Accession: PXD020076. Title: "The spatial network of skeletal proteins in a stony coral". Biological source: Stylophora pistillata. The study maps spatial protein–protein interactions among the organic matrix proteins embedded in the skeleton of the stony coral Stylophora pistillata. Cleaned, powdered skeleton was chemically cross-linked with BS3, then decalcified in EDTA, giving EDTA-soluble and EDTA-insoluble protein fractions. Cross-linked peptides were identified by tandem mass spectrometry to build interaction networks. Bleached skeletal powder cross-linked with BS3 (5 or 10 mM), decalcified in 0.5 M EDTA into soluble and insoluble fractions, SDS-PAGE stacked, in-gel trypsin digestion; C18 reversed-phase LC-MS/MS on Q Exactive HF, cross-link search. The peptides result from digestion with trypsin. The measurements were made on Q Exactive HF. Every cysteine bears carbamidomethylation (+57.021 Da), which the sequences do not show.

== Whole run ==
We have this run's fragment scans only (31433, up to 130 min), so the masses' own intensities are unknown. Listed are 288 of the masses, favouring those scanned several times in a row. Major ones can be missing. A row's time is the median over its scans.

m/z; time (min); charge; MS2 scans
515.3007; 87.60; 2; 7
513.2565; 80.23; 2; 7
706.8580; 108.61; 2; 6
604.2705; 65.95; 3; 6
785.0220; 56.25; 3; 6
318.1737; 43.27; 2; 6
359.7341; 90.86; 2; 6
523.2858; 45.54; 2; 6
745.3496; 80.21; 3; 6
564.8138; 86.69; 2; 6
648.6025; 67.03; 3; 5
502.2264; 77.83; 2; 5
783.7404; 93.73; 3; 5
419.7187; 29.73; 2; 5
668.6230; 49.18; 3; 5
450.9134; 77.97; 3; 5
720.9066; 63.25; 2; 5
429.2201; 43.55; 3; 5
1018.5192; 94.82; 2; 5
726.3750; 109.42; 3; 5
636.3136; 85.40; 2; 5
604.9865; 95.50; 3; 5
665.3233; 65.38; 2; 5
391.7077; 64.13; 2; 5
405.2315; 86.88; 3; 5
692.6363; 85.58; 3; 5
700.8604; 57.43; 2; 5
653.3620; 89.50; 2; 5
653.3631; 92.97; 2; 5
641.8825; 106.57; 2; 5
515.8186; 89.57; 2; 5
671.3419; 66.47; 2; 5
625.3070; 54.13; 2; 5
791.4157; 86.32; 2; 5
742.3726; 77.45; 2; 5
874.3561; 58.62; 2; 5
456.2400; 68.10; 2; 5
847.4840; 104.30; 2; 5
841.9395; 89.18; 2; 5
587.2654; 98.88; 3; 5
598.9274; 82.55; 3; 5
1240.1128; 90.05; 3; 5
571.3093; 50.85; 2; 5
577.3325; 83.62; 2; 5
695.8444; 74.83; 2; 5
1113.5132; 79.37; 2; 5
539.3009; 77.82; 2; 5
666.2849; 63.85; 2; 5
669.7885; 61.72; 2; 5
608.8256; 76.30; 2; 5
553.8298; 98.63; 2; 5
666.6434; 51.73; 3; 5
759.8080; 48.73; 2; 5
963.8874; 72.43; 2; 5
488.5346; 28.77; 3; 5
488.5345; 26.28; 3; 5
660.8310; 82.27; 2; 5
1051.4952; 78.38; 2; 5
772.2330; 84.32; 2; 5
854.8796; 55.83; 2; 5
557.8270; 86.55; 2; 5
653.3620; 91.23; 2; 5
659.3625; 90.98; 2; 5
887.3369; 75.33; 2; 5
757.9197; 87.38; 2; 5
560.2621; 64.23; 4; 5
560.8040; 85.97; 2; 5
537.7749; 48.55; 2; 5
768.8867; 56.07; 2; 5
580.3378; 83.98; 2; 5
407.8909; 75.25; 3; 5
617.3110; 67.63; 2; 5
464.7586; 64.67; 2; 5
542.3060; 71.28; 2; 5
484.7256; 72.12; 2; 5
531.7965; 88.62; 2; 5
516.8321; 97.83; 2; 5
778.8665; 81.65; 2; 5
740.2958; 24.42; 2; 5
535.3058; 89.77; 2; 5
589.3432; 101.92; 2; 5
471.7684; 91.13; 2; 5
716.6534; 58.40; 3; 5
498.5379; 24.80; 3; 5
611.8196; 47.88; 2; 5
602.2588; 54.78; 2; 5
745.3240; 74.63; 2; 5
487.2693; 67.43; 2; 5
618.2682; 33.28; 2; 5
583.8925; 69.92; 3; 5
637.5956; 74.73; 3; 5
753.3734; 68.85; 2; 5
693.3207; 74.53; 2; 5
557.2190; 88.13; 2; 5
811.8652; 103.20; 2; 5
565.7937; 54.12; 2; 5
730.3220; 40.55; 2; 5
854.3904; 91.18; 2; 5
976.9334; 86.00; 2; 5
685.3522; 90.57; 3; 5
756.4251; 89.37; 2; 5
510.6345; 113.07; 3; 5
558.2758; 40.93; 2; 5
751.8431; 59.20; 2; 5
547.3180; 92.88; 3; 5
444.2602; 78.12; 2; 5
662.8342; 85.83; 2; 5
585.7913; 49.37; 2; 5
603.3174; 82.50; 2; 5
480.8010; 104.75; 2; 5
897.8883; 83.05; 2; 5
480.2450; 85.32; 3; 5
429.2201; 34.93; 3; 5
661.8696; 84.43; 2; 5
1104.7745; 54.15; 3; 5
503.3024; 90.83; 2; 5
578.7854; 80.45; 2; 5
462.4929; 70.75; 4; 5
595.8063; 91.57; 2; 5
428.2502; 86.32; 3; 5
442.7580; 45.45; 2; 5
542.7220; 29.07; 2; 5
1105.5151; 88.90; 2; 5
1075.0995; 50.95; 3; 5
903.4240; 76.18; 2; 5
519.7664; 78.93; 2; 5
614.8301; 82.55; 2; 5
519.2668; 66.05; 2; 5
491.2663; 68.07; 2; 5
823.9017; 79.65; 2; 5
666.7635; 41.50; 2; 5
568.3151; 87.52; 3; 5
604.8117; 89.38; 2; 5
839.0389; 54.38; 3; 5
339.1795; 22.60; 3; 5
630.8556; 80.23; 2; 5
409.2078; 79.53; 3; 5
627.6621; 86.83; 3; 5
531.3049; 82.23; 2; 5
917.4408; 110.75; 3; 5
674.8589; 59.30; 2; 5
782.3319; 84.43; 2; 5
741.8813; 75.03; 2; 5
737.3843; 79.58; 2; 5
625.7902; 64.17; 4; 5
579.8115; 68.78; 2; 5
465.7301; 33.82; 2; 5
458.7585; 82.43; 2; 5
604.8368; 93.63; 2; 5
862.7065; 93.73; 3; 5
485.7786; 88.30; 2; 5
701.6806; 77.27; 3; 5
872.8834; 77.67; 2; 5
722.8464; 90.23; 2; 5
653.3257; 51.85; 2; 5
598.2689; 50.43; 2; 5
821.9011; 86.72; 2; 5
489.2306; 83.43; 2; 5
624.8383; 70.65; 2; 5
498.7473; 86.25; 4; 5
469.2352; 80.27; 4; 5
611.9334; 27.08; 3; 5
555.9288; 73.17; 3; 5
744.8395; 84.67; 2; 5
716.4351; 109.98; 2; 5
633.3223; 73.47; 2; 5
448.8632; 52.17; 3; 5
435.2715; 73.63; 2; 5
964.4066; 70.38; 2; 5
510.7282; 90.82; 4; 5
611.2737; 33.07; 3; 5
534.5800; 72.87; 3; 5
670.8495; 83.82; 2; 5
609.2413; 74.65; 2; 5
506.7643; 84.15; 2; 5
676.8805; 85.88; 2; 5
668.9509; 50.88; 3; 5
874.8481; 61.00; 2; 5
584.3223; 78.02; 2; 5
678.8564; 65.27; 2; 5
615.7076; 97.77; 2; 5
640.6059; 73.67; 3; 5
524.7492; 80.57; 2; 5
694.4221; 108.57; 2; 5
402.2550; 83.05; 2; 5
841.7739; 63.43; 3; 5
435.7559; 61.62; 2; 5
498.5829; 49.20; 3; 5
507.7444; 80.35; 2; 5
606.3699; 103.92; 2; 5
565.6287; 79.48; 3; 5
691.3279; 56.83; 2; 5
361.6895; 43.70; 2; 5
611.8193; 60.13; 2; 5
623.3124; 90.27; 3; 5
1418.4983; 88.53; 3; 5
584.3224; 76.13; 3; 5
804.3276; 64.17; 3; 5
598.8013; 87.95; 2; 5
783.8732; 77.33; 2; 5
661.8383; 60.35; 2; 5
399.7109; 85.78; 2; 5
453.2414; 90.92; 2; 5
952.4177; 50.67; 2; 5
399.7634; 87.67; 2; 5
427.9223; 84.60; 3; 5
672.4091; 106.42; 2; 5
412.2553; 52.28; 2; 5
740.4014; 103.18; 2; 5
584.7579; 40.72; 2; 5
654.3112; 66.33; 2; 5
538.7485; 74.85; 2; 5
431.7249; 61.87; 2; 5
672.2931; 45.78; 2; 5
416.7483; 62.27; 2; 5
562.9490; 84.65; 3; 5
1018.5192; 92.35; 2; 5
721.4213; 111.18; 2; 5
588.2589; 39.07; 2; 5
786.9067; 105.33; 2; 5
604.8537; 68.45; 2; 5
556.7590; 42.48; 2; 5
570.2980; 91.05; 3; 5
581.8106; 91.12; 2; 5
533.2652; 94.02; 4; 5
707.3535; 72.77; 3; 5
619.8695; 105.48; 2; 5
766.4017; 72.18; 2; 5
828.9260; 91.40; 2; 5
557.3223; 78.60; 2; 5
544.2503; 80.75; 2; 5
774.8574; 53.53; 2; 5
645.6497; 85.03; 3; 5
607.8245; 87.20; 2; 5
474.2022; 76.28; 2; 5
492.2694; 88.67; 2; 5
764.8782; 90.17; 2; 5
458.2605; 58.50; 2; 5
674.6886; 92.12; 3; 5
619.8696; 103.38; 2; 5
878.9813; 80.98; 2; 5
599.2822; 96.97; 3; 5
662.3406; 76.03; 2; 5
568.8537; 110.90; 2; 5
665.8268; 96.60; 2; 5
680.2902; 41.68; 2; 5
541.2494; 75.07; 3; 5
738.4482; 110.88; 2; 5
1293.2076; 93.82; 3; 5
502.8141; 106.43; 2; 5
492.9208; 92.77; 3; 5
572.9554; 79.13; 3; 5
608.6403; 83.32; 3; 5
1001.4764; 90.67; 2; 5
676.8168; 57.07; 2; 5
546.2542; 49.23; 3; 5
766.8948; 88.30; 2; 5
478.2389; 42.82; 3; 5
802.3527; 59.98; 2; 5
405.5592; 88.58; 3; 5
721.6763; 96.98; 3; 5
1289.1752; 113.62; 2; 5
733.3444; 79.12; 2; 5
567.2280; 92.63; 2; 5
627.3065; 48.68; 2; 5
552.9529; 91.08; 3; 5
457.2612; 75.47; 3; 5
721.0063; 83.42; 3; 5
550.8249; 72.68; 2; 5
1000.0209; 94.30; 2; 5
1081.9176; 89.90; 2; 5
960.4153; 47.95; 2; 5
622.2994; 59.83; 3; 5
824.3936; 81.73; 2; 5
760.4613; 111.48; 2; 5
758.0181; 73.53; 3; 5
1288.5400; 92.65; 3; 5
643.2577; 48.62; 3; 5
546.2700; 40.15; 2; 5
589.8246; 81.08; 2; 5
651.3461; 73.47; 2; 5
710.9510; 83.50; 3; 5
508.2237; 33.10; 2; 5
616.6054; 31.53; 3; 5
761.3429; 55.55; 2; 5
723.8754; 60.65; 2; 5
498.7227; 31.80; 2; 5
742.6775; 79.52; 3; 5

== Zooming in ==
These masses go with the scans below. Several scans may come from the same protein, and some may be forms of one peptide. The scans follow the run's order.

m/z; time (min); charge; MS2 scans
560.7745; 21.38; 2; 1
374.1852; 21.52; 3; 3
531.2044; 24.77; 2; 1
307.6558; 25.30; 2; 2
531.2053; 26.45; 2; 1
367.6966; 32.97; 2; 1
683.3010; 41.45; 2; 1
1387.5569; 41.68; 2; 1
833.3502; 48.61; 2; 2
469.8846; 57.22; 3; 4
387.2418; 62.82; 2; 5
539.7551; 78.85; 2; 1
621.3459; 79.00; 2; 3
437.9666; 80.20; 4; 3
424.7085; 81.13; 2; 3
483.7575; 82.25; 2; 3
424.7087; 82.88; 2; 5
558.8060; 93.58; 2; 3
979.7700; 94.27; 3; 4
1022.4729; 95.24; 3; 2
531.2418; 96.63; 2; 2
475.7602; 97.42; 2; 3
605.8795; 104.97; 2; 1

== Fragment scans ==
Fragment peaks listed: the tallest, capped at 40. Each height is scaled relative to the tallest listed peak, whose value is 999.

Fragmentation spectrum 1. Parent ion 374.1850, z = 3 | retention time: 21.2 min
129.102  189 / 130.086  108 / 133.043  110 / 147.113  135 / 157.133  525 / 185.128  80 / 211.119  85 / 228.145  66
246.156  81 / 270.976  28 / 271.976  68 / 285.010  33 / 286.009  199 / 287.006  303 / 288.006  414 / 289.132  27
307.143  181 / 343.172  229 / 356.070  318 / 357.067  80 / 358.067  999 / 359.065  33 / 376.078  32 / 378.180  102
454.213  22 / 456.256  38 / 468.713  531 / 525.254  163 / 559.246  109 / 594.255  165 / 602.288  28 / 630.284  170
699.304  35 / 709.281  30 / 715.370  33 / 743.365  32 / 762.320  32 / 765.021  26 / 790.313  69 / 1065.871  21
Peptide: ALARN[Deamidated]SEACK (near certain)
Protein: Contactin-associated protein-like 2 (Cntnap2, A0A2B4SVV2)
Fragment assignments:
- y1, 147.113
- y2, 307.143
- y3, 378.180
- y5, 594.255
- y6, 709.281
- y8(2+), 468.713
- y9(2+), 525.254
- b2, 185.128
- b7, 743.365
- y1-H2O, 129.102
- y1-NH3, 130.086
- y2-H2O, 289.132
- a2, 157.133
- a7, 715.370
- int. ARN[Deamidated], 343.172
- int. LARN[Deamidated], 456.256
- immonium C(cam), 133.043

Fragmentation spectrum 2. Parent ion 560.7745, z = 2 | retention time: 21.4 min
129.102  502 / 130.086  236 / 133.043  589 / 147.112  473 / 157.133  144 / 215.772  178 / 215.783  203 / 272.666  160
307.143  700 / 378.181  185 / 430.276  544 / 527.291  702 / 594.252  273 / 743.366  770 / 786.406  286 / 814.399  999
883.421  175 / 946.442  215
Same neutral mass as scan 1, in a different charge state and at about the same time. Recurring here: scan 1's b7, y1, y2, y3 and y5.
Peptide: ALARN[Deamidated]SEACK (very likely)
Protein: Contactin-associated protein-like 2 (Cntnap2, A0A2B4SVV2)
Fragment assignments:
- y1, 147.112
- y2, 307.143
- y3, 378.181
- y5, 594.252
- b5, 527.291
- b7, 743.366
- b8, 814.399
- y1-H2O, 129.102
- y1-NH3, 130.086
- a2, 157.133
- a8, 786.406
- immonium C(cam), 133.043

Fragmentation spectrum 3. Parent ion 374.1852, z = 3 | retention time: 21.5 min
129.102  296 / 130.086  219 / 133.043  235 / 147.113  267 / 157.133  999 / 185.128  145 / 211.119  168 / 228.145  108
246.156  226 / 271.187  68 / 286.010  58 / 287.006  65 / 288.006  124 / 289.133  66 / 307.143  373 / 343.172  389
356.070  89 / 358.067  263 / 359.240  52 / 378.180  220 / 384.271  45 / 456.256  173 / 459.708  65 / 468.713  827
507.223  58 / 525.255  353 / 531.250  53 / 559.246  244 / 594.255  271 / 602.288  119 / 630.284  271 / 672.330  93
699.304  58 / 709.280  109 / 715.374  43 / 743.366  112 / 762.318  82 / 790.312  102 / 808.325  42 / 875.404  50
Same precursor as scan 1 and at about the same time. Shared peaks include scan 1's b7, y1, y2, y3, y5, y6, y8(2+) and y9(2+).
Peptide: ALARN[Deamidated]SEACK (near certain)
Protein: Contactin-associated protein-like 2 (Cntnap2, A0A2B4SVV2)
Fragment assignments:
- y1, 147.113
- y2, 307.143
- y3, 378.180
- y4, 507.223
- y5, 594.255
- y6, 709.280
- y8(2+), 468.713
- y9(2+), 525.255
- b2, 185.128
- b7, 743.366
- y1-H2O, 129.102
- y1-NH3, 130.086
- y2-H2O, 289.133
- y8-H2O(2+), 459.708
- a2, 157.133
- a7, 715.374
- int. AR, 228.145
- int. ARN[Deamidated], 343.172
- int. LARN[Deamidated], 456.256
- immonium C(cam), 133.043

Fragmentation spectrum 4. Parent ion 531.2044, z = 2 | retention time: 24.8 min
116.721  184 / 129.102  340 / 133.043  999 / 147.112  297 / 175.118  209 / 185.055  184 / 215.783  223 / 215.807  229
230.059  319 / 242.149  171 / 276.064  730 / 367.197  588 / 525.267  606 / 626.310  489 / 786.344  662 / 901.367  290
Peptide: CDCTGTGYK (near certain)
Protein: Contactin-associated protein-like 2 (Cntnap2, A0A2B4SVV2)
Fragment assignments:
- y1, 147.112
- y3, 367.197
- y5, 525.267
- y6, 626.310
- y7, 786.344
- y8, 901.367
- b2, 276.064
- y1-H2O, 129.102
- a1, 133.043

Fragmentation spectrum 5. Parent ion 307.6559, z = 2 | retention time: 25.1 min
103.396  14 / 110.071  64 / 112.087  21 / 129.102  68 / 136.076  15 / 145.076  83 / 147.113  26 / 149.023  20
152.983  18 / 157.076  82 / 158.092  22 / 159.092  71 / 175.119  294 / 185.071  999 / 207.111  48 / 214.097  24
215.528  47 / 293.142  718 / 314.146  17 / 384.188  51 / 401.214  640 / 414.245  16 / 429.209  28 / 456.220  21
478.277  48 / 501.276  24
Peptide: not identified

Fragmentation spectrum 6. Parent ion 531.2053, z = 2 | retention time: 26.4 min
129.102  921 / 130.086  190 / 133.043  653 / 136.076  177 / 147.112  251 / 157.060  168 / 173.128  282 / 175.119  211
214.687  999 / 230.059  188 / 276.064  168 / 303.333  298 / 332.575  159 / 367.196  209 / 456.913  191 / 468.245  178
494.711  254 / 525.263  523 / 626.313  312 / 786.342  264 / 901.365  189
The same precursor as scan 4, but 2 min later. Shared peaks include that scan's b2, y1, y3, y5, y6, y7 and y8.
Peptide: CDCTGTGYK (near certain)
Protein: Contactin-associated protein-like 2 (Cntnap2, A0A2B4SVV2)
Fragment assignments:
- y1, 147.112
- y3, 367.196
- y4, 468.245
- y5, 525.263
- y6, 626.313
- y7, 786.342
- y8, 901.365
- b2, 276.064
- y1-H2O, 129.102
- y1-NH3, 130.086
- a1, 133.043
- immonium Y, 136.076

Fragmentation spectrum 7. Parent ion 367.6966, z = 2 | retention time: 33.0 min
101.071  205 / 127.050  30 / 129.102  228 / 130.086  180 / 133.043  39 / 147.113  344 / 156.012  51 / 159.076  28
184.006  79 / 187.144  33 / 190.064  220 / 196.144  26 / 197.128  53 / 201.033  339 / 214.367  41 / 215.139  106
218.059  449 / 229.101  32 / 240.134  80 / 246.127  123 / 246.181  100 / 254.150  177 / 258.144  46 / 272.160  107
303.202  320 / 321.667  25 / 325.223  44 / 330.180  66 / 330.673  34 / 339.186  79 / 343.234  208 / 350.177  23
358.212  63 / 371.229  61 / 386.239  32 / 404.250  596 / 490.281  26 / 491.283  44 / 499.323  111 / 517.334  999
Peptide: GCLTGVK (near certain)
Protein: Contactin-associated protein-like 2 (Cntnap2, A0A2B4SVV2)
Fragment assignments:
- y1, 147.113
- y2, 246.181
- y3, 303.202
- y4, 404.250
- y5, 517.334
- y6(2+), 339.186
- b2, 218.059
- y1-H2O, 129.102
- y1-NH3, 130.086
- y4-H2O, 386.239
- y5-H2O, 499.323
- y6-H2O(2+), 330.180
- y6-NH3(2+), 330.673
- a2, 190.064
- int. TG, 159.076
- int. LT-CO, 187.144
- int. LT-H2O, 197.128
- int. LT, 215.139
- int. TGV-H2O, 240.134
- int. LTG-H2O, 254.150
- int. TGV, 258.144
- int. LTG, 272.160
- int. LTGV, 371.229
- immonium C(cam), 133.043

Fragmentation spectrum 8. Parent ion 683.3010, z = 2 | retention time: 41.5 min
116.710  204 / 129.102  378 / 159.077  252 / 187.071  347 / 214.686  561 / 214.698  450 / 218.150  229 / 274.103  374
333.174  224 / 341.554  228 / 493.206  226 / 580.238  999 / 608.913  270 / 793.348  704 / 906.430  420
Peptide: ADSGEINVSCDAK (near certain)
Protein: Uncharacterized protein (AWC38_SpisGene20304, A0A2B4RGG3)
Fragment assignments:
- y2, 218.150
- y3, 333.174
- y4, 493.206
- y5, 580.238
- y7, 793.348
- y8, 906.430
- b2, 187.071
- b3, 274.103
- y1-H2O, 129.102
- a2, 159.077

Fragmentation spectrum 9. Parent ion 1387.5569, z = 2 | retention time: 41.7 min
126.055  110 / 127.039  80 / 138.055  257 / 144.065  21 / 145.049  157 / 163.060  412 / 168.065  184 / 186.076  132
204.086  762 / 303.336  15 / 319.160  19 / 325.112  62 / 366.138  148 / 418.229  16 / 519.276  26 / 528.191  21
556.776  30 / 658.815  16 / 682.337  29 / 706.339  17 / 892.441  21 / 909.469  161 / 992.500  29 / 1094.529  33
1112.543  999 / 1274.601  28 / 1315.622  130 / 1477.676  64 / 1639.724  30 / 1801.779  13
Peptide: LN[Glycan:HexNAc2Hex9]YTVDGK (very likely)
Protein: Contactin-associated protein-like 2 (Cntnap2, A0A2B4SVV2)
Fragment assignments:
- y3, 319.160
- y4, 418.229
- y5, 519.276
- y6, 682.337
- b6, 706.339
- HexNAc fragment oxonium, 138.055
- HexNAc fragment oxonium, 144.065
- HexNAc-2H2O oxonium, 168.065
- HexNAc-H2O oxonium, 186.076
- HexNAc oxonium, 204.086
- HexHexNAc oxonium, 366.138
- Hex2HexNAc oxonium, 528.191
- Y1(2+), 556.776
- Y0, 909.469
- Y1, 1112.543
- Y2, 1315.622
- Y3, 1477.676
- Y4, 1639.724
- Y5, 1801.779

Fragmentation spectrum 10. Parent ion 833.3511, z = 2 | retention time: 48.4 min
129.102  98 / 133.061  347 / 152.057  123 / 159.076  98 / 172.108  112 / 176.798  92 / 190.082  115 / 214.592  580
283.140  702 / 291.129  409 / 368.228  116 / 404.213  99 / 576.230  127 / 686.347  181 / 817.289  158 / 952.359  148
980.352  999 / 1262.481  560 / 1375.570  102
Peptide: unknown

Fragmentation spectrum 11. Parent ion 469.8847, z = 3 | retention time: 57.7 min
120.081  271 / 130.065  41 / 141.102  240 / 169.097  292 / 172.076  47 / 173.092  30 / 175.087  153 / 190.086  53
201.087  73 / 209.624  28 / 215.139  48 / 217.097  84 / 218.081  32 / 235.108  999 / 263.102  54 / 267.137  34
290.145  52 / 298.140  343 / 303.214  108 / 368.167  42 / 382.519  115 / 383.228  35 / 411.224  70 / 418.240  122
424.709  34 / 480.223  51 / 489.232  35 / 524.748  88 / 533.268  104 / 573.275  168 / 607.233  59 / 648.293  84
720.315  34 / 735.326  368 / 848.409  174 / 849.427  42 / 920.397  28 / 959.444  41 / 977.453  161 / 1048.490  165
Peptide: DFPAEISDDDRK (near certain)
Protein: Uncharacterized protein (AWC38_SpisGene4534, A0A2B4SQ90)
Fragment assignments:
- y2, 303.214
- y3, 418.240
- y3(2+), 209.624
- y4, 533.268
- y4(2+), 267.137
- y5, 648.293
- y6, 735.326
- y6(2+), 368.167
- y7, 848.409
- y7(2+), 424.709
- y8, 977.453
- y8(2+), 489.232
- y9, 1048.490
- y9(2+), 524.748
- y10(2+), 573.275
- y10(3+), 382.519
- b2, 263.102
- y8-H2O, 959.444
- y8-H2O(2+), 480.223
- a2, 235.108
- int. PA-CO, 141.102
- int. PA, 169.097
- int. AE-CO, 173.092
- int. AE, 201.087
- int. PAE, 298.140
- int. PAEI, 411.224
- immonium F, 120.081

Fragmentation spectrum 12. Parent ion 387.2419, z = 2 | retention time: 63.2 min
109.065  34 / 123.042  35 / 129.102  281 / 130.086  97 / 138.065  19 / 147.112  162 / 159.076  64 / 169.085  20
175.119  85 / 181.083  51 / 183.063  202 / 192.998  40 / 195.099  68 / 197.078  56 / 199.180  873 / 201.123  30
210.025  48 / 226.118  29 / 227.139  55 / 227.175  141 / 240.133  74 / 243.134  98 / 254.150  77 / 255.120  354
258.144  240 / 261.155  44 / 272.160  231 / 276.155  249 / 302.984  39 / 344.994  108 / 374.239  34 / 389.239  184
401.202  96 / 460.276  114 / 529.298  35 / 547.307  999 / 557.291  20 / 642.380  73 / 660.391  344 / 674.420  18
Peptide: LLSALEK (very likely)
Protein: Contactin-associated protein-like 2 (Cntnap2, A0A2B4SVV2)
Fragment assignments:
- y1, 147.112
- y2, 276.155
- y3, 389.239
- y4, 460.276
- y5, 547.307
- y6, 660.391
- b2, 227.175
- y1-H2O, 129.102
- y1-NH3, 130.086
- y2-H2O, 258.144
- y5-H2O, 529.298
- y6-H2O, 642.380
- a2, 199.180
- int. SA, 159.076
- int. LS, 201.123
- int. LE, 243.134
- int. LSA-H2O, 254.150
- int. LSA, 272.160
- int. SALE, 401.202

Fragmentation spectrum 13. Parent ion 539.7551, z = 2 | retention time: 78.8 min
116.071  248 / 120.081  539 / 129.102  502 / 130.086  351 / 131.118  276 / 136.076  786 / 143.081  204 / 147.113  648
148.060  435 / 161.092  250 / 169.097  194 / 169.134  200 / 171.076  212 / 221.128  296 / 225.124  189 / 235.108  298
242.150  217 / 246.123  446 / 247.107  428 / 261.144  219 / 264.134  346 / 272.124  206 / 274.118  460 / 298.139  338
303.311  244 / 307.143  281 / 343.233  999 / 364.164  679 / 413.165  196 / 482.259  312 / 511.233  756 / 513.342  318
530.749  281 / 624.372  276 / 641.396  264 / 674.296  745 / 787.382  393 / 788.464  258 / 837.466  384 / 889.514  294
Peptide: QYIYFGCK (near certain)
Protein: Contactin-associated protein-like 2 (Cntnap2, A0A2B4SVV2)
Fragment assignments:
- y1, 147.113
- y2, 307.143
- y3, 364.164
- y4, 511.233
- y5, 674.296
- y6, 787.382
- y1-H2O, 129.102
- y1-NH3, 130.086
- b2-H2O, 274.118
- a2, 264.134
- parent-H2O(2+), 530.749
- immonium F, 120.081
- immonium Y, 136.076

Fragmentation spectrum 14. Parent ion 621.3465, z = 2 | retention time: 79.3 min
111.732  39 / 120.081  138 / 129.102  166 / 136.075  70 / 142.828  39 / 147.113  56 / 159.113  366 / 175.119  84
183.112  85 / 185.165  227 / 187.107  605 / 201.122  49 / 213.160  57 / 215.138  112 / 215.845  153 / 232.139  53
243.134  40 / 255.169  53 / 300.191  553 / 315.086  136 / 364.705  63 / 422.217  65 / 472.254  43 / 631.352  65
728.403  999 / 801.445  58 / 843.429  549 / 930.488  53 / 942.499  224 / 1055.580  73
Peptide: SVLVDPSVNVGR (near certain)
Protein: Uncharacterized protein (AWC38_SpisGene4534, A0A2B4SQ90)
Fragment assignments:
- y1, 175.119
- y2, 232.139
- y6, 631.352
- y7, 728.403
- y7(2+), 364.705
- y8, 843.429
- y8(2+), 422.217
- y9, 942.499
- y10, 1055.580
- b2, 187.107
- b3, 300.191
- a2, 159.113
- int. VL-CO, 185.165
- int. VL, 213.160

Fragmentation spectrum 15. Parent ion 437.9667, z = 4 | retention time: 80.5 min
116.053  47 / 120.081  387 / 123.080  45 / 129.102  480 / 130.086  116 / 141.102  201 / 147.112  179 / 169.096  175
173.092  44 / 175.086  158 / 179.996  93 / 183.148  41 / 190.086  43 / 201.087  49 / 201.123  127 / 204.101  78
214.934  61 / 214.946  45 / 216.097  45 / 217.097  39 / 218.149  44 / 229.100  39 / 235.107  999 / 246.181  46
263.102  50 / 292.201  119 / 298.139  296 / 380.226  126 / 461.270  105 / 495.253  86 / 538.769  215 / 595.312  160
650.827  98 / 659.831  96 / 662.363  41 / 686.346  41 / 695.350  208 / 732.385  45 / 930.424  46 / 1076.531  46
Relative to scan 11, the neutral mass is about 341.21 Da heavier. Recurring here: that scan's b2. Moved by the same mass, divided by the ion's charge: that scan's y3(2+) to 380.226 (y7(2+) here), y6 to 1076.531 (y10 here), y6(2+) to 538.769 (y10(2+) here), y7(2+) to 595.312 (y11(2+) here), y8(2+) to 659.831 (y12(2+) here).
Peptide: DFPAEISDDDRKAAAK (near certain)
Protein: Uncharacterized protein (AWC38_SpisGene4534, A0A2B4SQ90)
Fragment assignments:
- y1, 147.112
- y2, 218.149
- y7(2+), 380.226
- y9(2+), 495.253
- y10, 1076.531
- y10(2+), 538.769
- y11(2+), 595.312
- y12(2+), 659.831
- y13(2+), 695.350
- b2, 263.102
- y1-H2O, 129.102
- y1-NH3, 130.086
- y2-NH3, 201.123
- y12-H2O(2+), 650.827
- y13-H2O(2+), 686.346
- a2, 235.107
- int. PA-CO, 141.102
- int. PA, 169.096
- int. AE-CO, 173.092
- int. AE, 201.087
- int. PAE, 298.139
- immonium F, 120.081

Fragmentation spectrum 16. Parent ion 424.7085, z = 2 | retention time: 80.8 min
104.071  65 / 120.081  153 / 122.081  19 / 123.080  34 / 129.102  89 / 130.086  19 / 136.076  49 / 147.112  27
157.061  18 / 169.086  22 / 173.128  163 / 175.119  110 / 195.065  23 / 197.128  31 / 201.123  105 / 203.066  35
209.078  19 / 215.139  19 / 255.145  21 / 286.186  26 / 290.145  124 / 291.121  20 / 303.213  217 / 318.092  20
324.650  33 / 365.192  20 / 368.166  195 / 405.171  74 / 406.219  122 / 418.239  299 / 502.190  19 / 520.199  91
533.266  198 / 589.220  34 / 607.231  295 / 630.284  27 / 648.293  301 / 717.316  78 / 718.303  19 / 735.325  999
Compared with scan 11, the neutral mass is about 559.23 Da lighter. Shared peaks include scan 11's y2, y3, y4, y5, y6 and y6(2+).
Peptide: ISDDDRK (near certain)
Protein: Uncharacterized protein (AWC38_SpisGene4534, A0A2B4SQ90)
Fragment assignments:
- y1, 147.112
- y2, 303.213
- y3, 418.239
- y4, 533.266
- y5, 648.293
- y5(2+), 324.650
- y6, 735.325
- y6(2+), 368.166
- b2, 201.123
- y1-H2O, 129.102
- y1-NH3, 130.086
- y2-NH3, 286.186
- y5-H2O, 630.284
- y6-H2O, 717.316
- y6-NH3, 718.303
- a2, 173.128
- int. SD, 203.066
- int. SDD, 318.092
- int. DDDR, 502.190

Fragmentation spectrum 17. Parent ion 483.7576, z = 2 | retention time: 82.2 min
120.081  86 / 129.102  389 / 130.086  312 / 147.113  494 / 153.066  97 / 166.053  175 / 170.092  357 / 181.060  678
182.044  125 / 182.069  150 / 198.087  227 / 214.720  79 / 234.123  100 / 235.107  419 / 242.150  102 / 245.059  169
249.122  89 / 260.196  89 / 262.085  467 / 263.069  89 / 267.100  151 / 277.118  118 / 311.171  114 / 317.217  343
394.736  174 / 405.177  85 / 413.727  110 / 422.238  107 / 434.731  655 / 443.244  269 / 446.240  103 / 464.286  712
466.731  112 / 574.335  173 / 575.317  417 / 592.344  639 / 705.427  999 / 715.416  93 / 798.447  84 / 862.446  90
Peptide: NM[Oxidation]LQFGLK (near certain)
Protein: Contactin-associated protein-like 2 (Cntnap2, A0A2B4SVV2)
Fragment assignments:
- y1, 147.113
- y2, 260.196
- y3, 317.217
- y4, 464.286
- y5, 592.344
- y6, 705.427
- b2, 262.085
- y1-H2O, 129.102
- y1-NH3, 130.086
- y5-NH3, 575.317
- b2-CH4SO, 198.087
- b2-NH3, 245.059
- b3-CH4SO, 311.171
- int. LQ, 242.150
- int. LQFG, 446.240
- immonium F, 120.081

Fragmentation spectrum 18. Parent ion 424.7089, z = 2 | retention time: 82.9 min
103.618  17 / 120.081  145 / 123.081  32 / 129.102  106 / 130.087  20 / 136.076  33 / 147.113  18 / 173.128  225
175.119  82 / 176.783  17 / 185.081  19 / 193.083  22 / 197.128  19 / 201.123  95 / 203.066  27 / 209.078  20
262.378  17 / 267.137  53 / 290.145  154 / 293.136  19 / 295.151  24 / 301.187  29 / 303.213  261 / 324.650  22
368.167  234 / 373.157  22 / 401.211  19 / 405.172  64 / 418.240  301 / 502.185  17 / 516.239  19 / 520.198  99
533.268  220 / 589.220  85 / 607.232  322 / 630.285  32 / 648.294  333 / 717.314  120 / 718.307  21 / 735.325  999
The same precursor as scan 16, but 2 min later. Recurring here: scan 16's y1, y2, y3, y4, y5, y5(2+), y6 and y6(2+).
Peptide: ISDDDRK (near certain)
Protein: Uncharacterized protein (AWC38_SpisGene4534, A0A2B4SQ90)
Fragment assignments:
- y1, 147.113
- y2, 303.213
- y3, 418.240
- y4, 533.268
- y4(2+), 267.137
- y5, 648.294
- y5(2+), 324.650
- y6, 735.325
- y6(2+), 368.167
- b2, 201.123
- y1-H2O, 129.102
- y1-NH3, 130.087
- y3-NH3, 401.211
- y4-NH3, 516.239
- y5-H2O, 630.285
- y6-H2O, 717.314
- a2, 173.128
- int. SD, 203.066
- int. DDDR, 502.185

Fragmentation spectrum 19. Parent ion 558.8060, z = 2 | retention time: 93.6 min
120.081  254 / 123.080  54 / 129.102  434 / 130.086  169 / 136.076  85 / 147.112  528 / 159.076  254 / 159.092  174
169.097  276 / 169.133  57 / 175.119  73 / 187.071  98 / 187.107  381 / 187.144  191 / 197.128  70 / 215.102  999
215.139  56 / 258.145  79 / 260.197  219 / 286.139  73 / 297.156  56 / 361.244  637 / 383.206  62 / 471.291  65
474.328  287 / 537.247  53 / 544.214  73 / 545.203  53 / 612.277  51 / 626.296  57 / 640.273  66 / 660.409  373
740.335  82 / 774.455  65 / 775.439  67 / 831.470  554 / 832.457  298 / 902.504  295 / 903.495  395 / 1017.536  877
Peptide: VDAGNWITIK (near certain)
Protein: Contactin-associated protein-like 2 (Cntnap2, A0A2B4SVV2)
Fragment assignments:
- y1, 147.112
- y2, 260.197
- y3, 361.244
- y4, 474.328
- y5, 660.409
- y6, 774.455
- y7, 831.470
- y8, 902.504
- y9, 1017.536
- b2, 215.102
- b3, 286.139
- y1-H2O, 129.102
- y1-NH3, 130.086
- a2, 187.107
- a3, 258.145
- int. DA-CO, 159.076
- int. DA, 187.071
- int. IT-CO, 187.144
- int. IT-H2O, 197.128
- int. IT, 215.139
- immonium W, 159.092

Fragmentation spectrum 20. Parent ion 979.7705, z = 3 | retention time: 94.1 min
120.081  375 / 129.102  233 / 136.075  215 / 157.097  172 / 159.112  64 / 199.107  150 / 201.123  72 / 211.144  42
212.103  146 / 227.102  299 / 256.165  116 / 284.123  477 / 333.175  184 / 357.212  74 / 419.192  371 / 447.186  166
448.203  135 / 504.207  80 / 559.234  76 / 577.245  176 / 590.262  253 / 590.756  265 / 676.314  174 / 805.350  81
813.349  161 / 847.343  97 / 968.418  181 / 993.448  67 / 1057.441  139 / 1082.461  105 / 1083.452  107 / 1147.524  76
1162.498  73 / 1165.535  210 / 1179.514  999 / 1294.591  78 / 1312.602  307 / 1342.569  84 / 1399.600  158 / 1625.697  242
Peptide: GVVTDDDKYTAFPEGYPNYEVEDGEK (near certain)
Protein: Uncharacterized protein (AWC38_SpisGene4534, A0A2B4SQ90)
Fragment assignments:
- y3, 333.175
- y4, 448.203
- y5, 577.245
- y6, 676.314
- y7, 805.350
- y8, 968.418
- y9, 1082.461
- y10, 1179.514
- y10(2+), 590.262
- y11, 1342.569
- y12, 1399.600
- y14, 1625.697
- y14(2+), 813.349
- b2, 157.097
- b3, 256.165
- b4, 357.212
- b9, 993.448
- b11, 1165.535
- b12, 1312.602
- y5-H2O, 559.234
- b11-H2O, 1147.524
- b12-H2O, 1294.591
- a2, 129.102
- int. PE-CO, 199.107
- int. VT, 201.123
- int. PN, 212.103
- int. PE, 227.102
- int. PEG, 284.123
- int. PEGY, 447.186
- int. PNYE, 504.207
- immonium F, 120.081
- immonium Y, 136.075

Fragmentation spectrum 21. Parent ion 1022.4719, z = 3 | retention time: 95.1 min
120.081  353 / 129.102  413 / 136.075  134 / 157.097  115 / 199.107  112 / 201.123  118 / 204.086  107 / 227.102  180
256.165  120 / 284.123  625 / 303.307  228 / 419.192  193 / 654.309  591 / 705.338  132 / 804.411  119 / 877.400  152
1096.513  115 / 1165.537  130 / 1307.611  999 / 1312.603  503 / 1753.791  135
Against scan 20, the neutral mass is about 128.10 Da heavier. Recurring here: that scan's b2, b3, b11 and b12. Shifted by that mass, divided by the ion's charge: that scan's y5 to 705.338 (y6 here), y6 to 804.411 (y7 here), y8 to 1096.513 (y9 here), y10 to 1307.611 (y11 here), y10(2+) to 654.309 (y11(2+) here).
Peptide: GVVTDDDKYTAFPEGYPNYEVEDGEKK (very likely)
Protein: Uncharacterized protein (AWC38_SpisGene4534, A0A2B4SQ90)
Fragment assignments:
- y6, 705.338
- y7, 804.411
- y9, 1096.513
- y11, 1307.611
- y11(2+), 654.309
- y15, 1753.791
- y15(2+), 877.400
- b2, 157.097
- b3, 256.165
- b11, 1165.537
- b12, 1312.603
- a2, 129.102
- int. PE-CO, 199.107
- int. VT, 201.123
- int. PE, 227.102
- int. PEG, 284.123
- immonium F, 120.081
- immonium Y, 136.075

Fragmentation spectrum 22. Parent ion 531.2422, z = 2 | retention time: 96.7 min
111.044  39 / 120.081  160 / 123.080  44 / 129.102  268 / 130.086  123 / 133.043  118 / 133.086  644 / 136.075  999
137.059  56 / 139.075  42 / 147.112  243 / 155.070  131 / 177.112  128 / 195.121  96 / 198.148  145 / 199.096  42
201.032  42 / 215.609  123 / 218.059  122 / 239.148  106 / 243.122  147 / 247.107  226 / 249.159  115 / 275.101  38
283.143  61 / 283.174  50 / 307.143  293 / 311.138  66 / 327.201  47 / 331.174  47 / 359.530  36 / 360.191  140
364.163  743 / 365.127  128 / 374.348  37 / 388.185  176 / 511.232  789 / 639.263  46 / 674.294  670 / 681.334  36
Compared with scan 13, this peptide measures about 17.03 Da lighter. Recurring here: scan 13's y1, y2, y3, y4 and y5.
Peptide: [Gln->pyro-Glu]-QYIYFGCK (near certain)
Protein: Contactin-associated protein-like 2 (Cntnap2, A0A2B4SVV2)
Fragment assignments:
- y1, 147.112
- y2, 307.143
- y3, 364.163
- y4, 511.232
- y5, 674.294
- b2, 275.101
- b3, 388.185
- y1-H2O, 129.102
- y1-NH3, 130.086
- a2, 247.107
- a3, 360.191
- int. GC, 218.059
- int. YF-CO, 283.143
- int. YF, 311.138
- int. FGC, 365.127
- immonium F, 120.081
- immonium C(cam), 133.043
- immonium Y, 136.075

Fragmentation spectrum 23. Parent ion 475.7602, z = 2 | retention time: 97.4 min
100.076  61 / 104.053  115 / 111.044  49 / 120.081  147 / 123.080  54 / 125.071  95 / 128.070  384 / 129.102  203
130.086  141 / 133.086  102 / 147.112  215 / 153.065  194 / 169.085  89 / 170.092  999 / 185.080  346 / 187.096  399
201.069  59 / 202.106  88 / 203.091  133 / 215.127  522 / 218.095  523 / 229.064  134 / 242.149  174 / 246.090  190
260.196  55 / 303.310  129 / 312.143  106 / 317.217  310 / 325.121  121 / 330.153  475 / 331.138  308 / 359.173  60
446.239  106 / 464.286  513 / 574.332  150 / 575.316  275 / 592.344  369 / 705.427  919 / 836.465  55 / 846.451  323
Compared with scan 17, the neutral mass is about 15.99 Da lighter. Recurring here: scan 17's y1, y2, y3, y4, y5 and y6. Moved by the same mass: that scan's b2 to 246.090.
Peptide: NMLQFGLK (near certain)
Protein: Contactin-associated protein-like 2 (Cntnap2, A0A2B4SVV2)
Fragment assignments:
- y1, 147.112
- y2, 260.196
- y3, 317.217
- y4, 464.286
- y5, 592.344
- y6, 705.427
- y7, 836.465
- b2, 246.090
- b3, 359.173
- y1-H2O, 129.102
- y1-NH3, 130.086
- y5-NH3, 575.316
- b2-NH3, 229.064
- a2, 218.095
- int. LQ, 242.149
- int. LQFG, 446.239
- immonium M, 104.053
- immonium F, 120.081

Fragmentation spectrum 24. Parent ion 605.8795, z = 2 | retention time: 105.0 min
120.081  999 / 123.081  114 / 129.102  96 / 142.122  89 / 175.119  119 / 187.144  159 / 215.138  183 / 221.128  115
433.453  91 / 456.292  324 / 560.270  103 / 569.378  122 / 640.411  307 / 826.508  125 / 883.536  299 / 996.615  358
Peptide: ITLGSVAIPLAR (near certain)
Protein: Tectonic-2 (Tctn2, A0A2B4SSD2)
Fragment assignments:
- y1, 175.119
- y4, 456.292
- y5, 569.378
- y6, 640.411
- y8, 826.508
- y9, 883.536
- y10, 996.615
- b2, 215.138
- a2, 187.144

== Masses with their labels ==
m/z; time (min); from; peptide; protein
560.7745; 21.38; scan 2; ALARN[Deamidated]SEACK; Cntnap2
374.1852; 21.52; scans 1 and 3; ALARN[Deamidated]SEACK; Cntnap2
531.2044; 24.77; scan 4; CDCTGTGYK; Cntnap2
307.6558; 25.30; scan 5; unknown; -
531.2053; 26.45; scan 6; CDCTGTGYK; Cntnap2
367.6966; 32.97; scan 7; GCLTGVK; Cntnap2
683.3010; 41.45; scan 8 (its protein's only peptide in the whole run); ADSGEINVSCDAK; Uncharacterized protein (A0A2B4RGG3) (rests on one peptide)
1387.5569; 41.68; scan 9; LN[Glycan:HexNAc2Hex9]YTVDGK; Cntnap2
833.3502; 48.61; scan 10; unknown; -
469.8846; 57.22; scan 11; DFPAEISDDDRK; Uncharacterized protein (A0A2B4SQ90)
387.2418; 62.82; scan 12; LLSALEK; Cntnap2
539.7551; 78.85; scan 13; QYIYFGCK; Cntnap2
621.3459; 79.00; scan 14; SVLVDPSVNVGR; Uncharacterized protein (A0A2B4SQ90)
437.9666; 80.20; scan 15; DFPAEISDDDRKAAAK; Uncharacterized protein (A0A2B4SQ90)
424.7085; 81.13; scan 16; ISDDDRK; Uncharacterized protein (A0A2B4SQ90)
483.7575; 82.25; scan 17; NM[Oxidation]LQFGLK; Cntnap2
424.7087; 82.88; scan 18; ISDDDRK; Uncharacterized protein (A0A2B4SQ90)
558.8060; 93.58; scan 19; VDAGNWITIK; Cntnap2
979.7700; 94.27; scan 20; GVVTDDDKYTAFPEGYPNYEVEDGEK; Uncharacterized protein (A0A2B4SQ90)
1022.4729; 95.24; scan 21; GVVTDDDKYTAFPEGYPNYEVEDGEKK; Uncharacterized protein (A0A2B4SQ90)
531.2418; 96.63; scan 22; [Gln->pyro-Glu]-QYIYFGCK; Cntnap2
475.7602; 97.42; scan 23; NMLQFGLK; Cntnap2
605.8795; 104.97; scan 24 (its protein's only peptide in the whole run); ITLGSVAIPLAR; Tctn2 (rests on one peptide)

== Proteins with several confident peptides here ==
- Scans 1, 2, 3, 4, 6, 7, 9, 12, 13, 17, 19, 22 and 23: 8 peptides of Contactin-associated protein-like 2 (Cntnap2, A0A2B4SVV2). These scans cover residues 299-308, 406-414, 511-528, 532-538, 727-734, 947-954 and 986-992 of its 1145 residues.
- Scans 11, 14, 15, 16, 18, 20 and 21: 6 peptides of Uncharacterized protein (AWC38_SpisGene4534, A0A2B4SQ90). These scans cover residues 228-243, 286-312 and 323-334 of its 363 residues.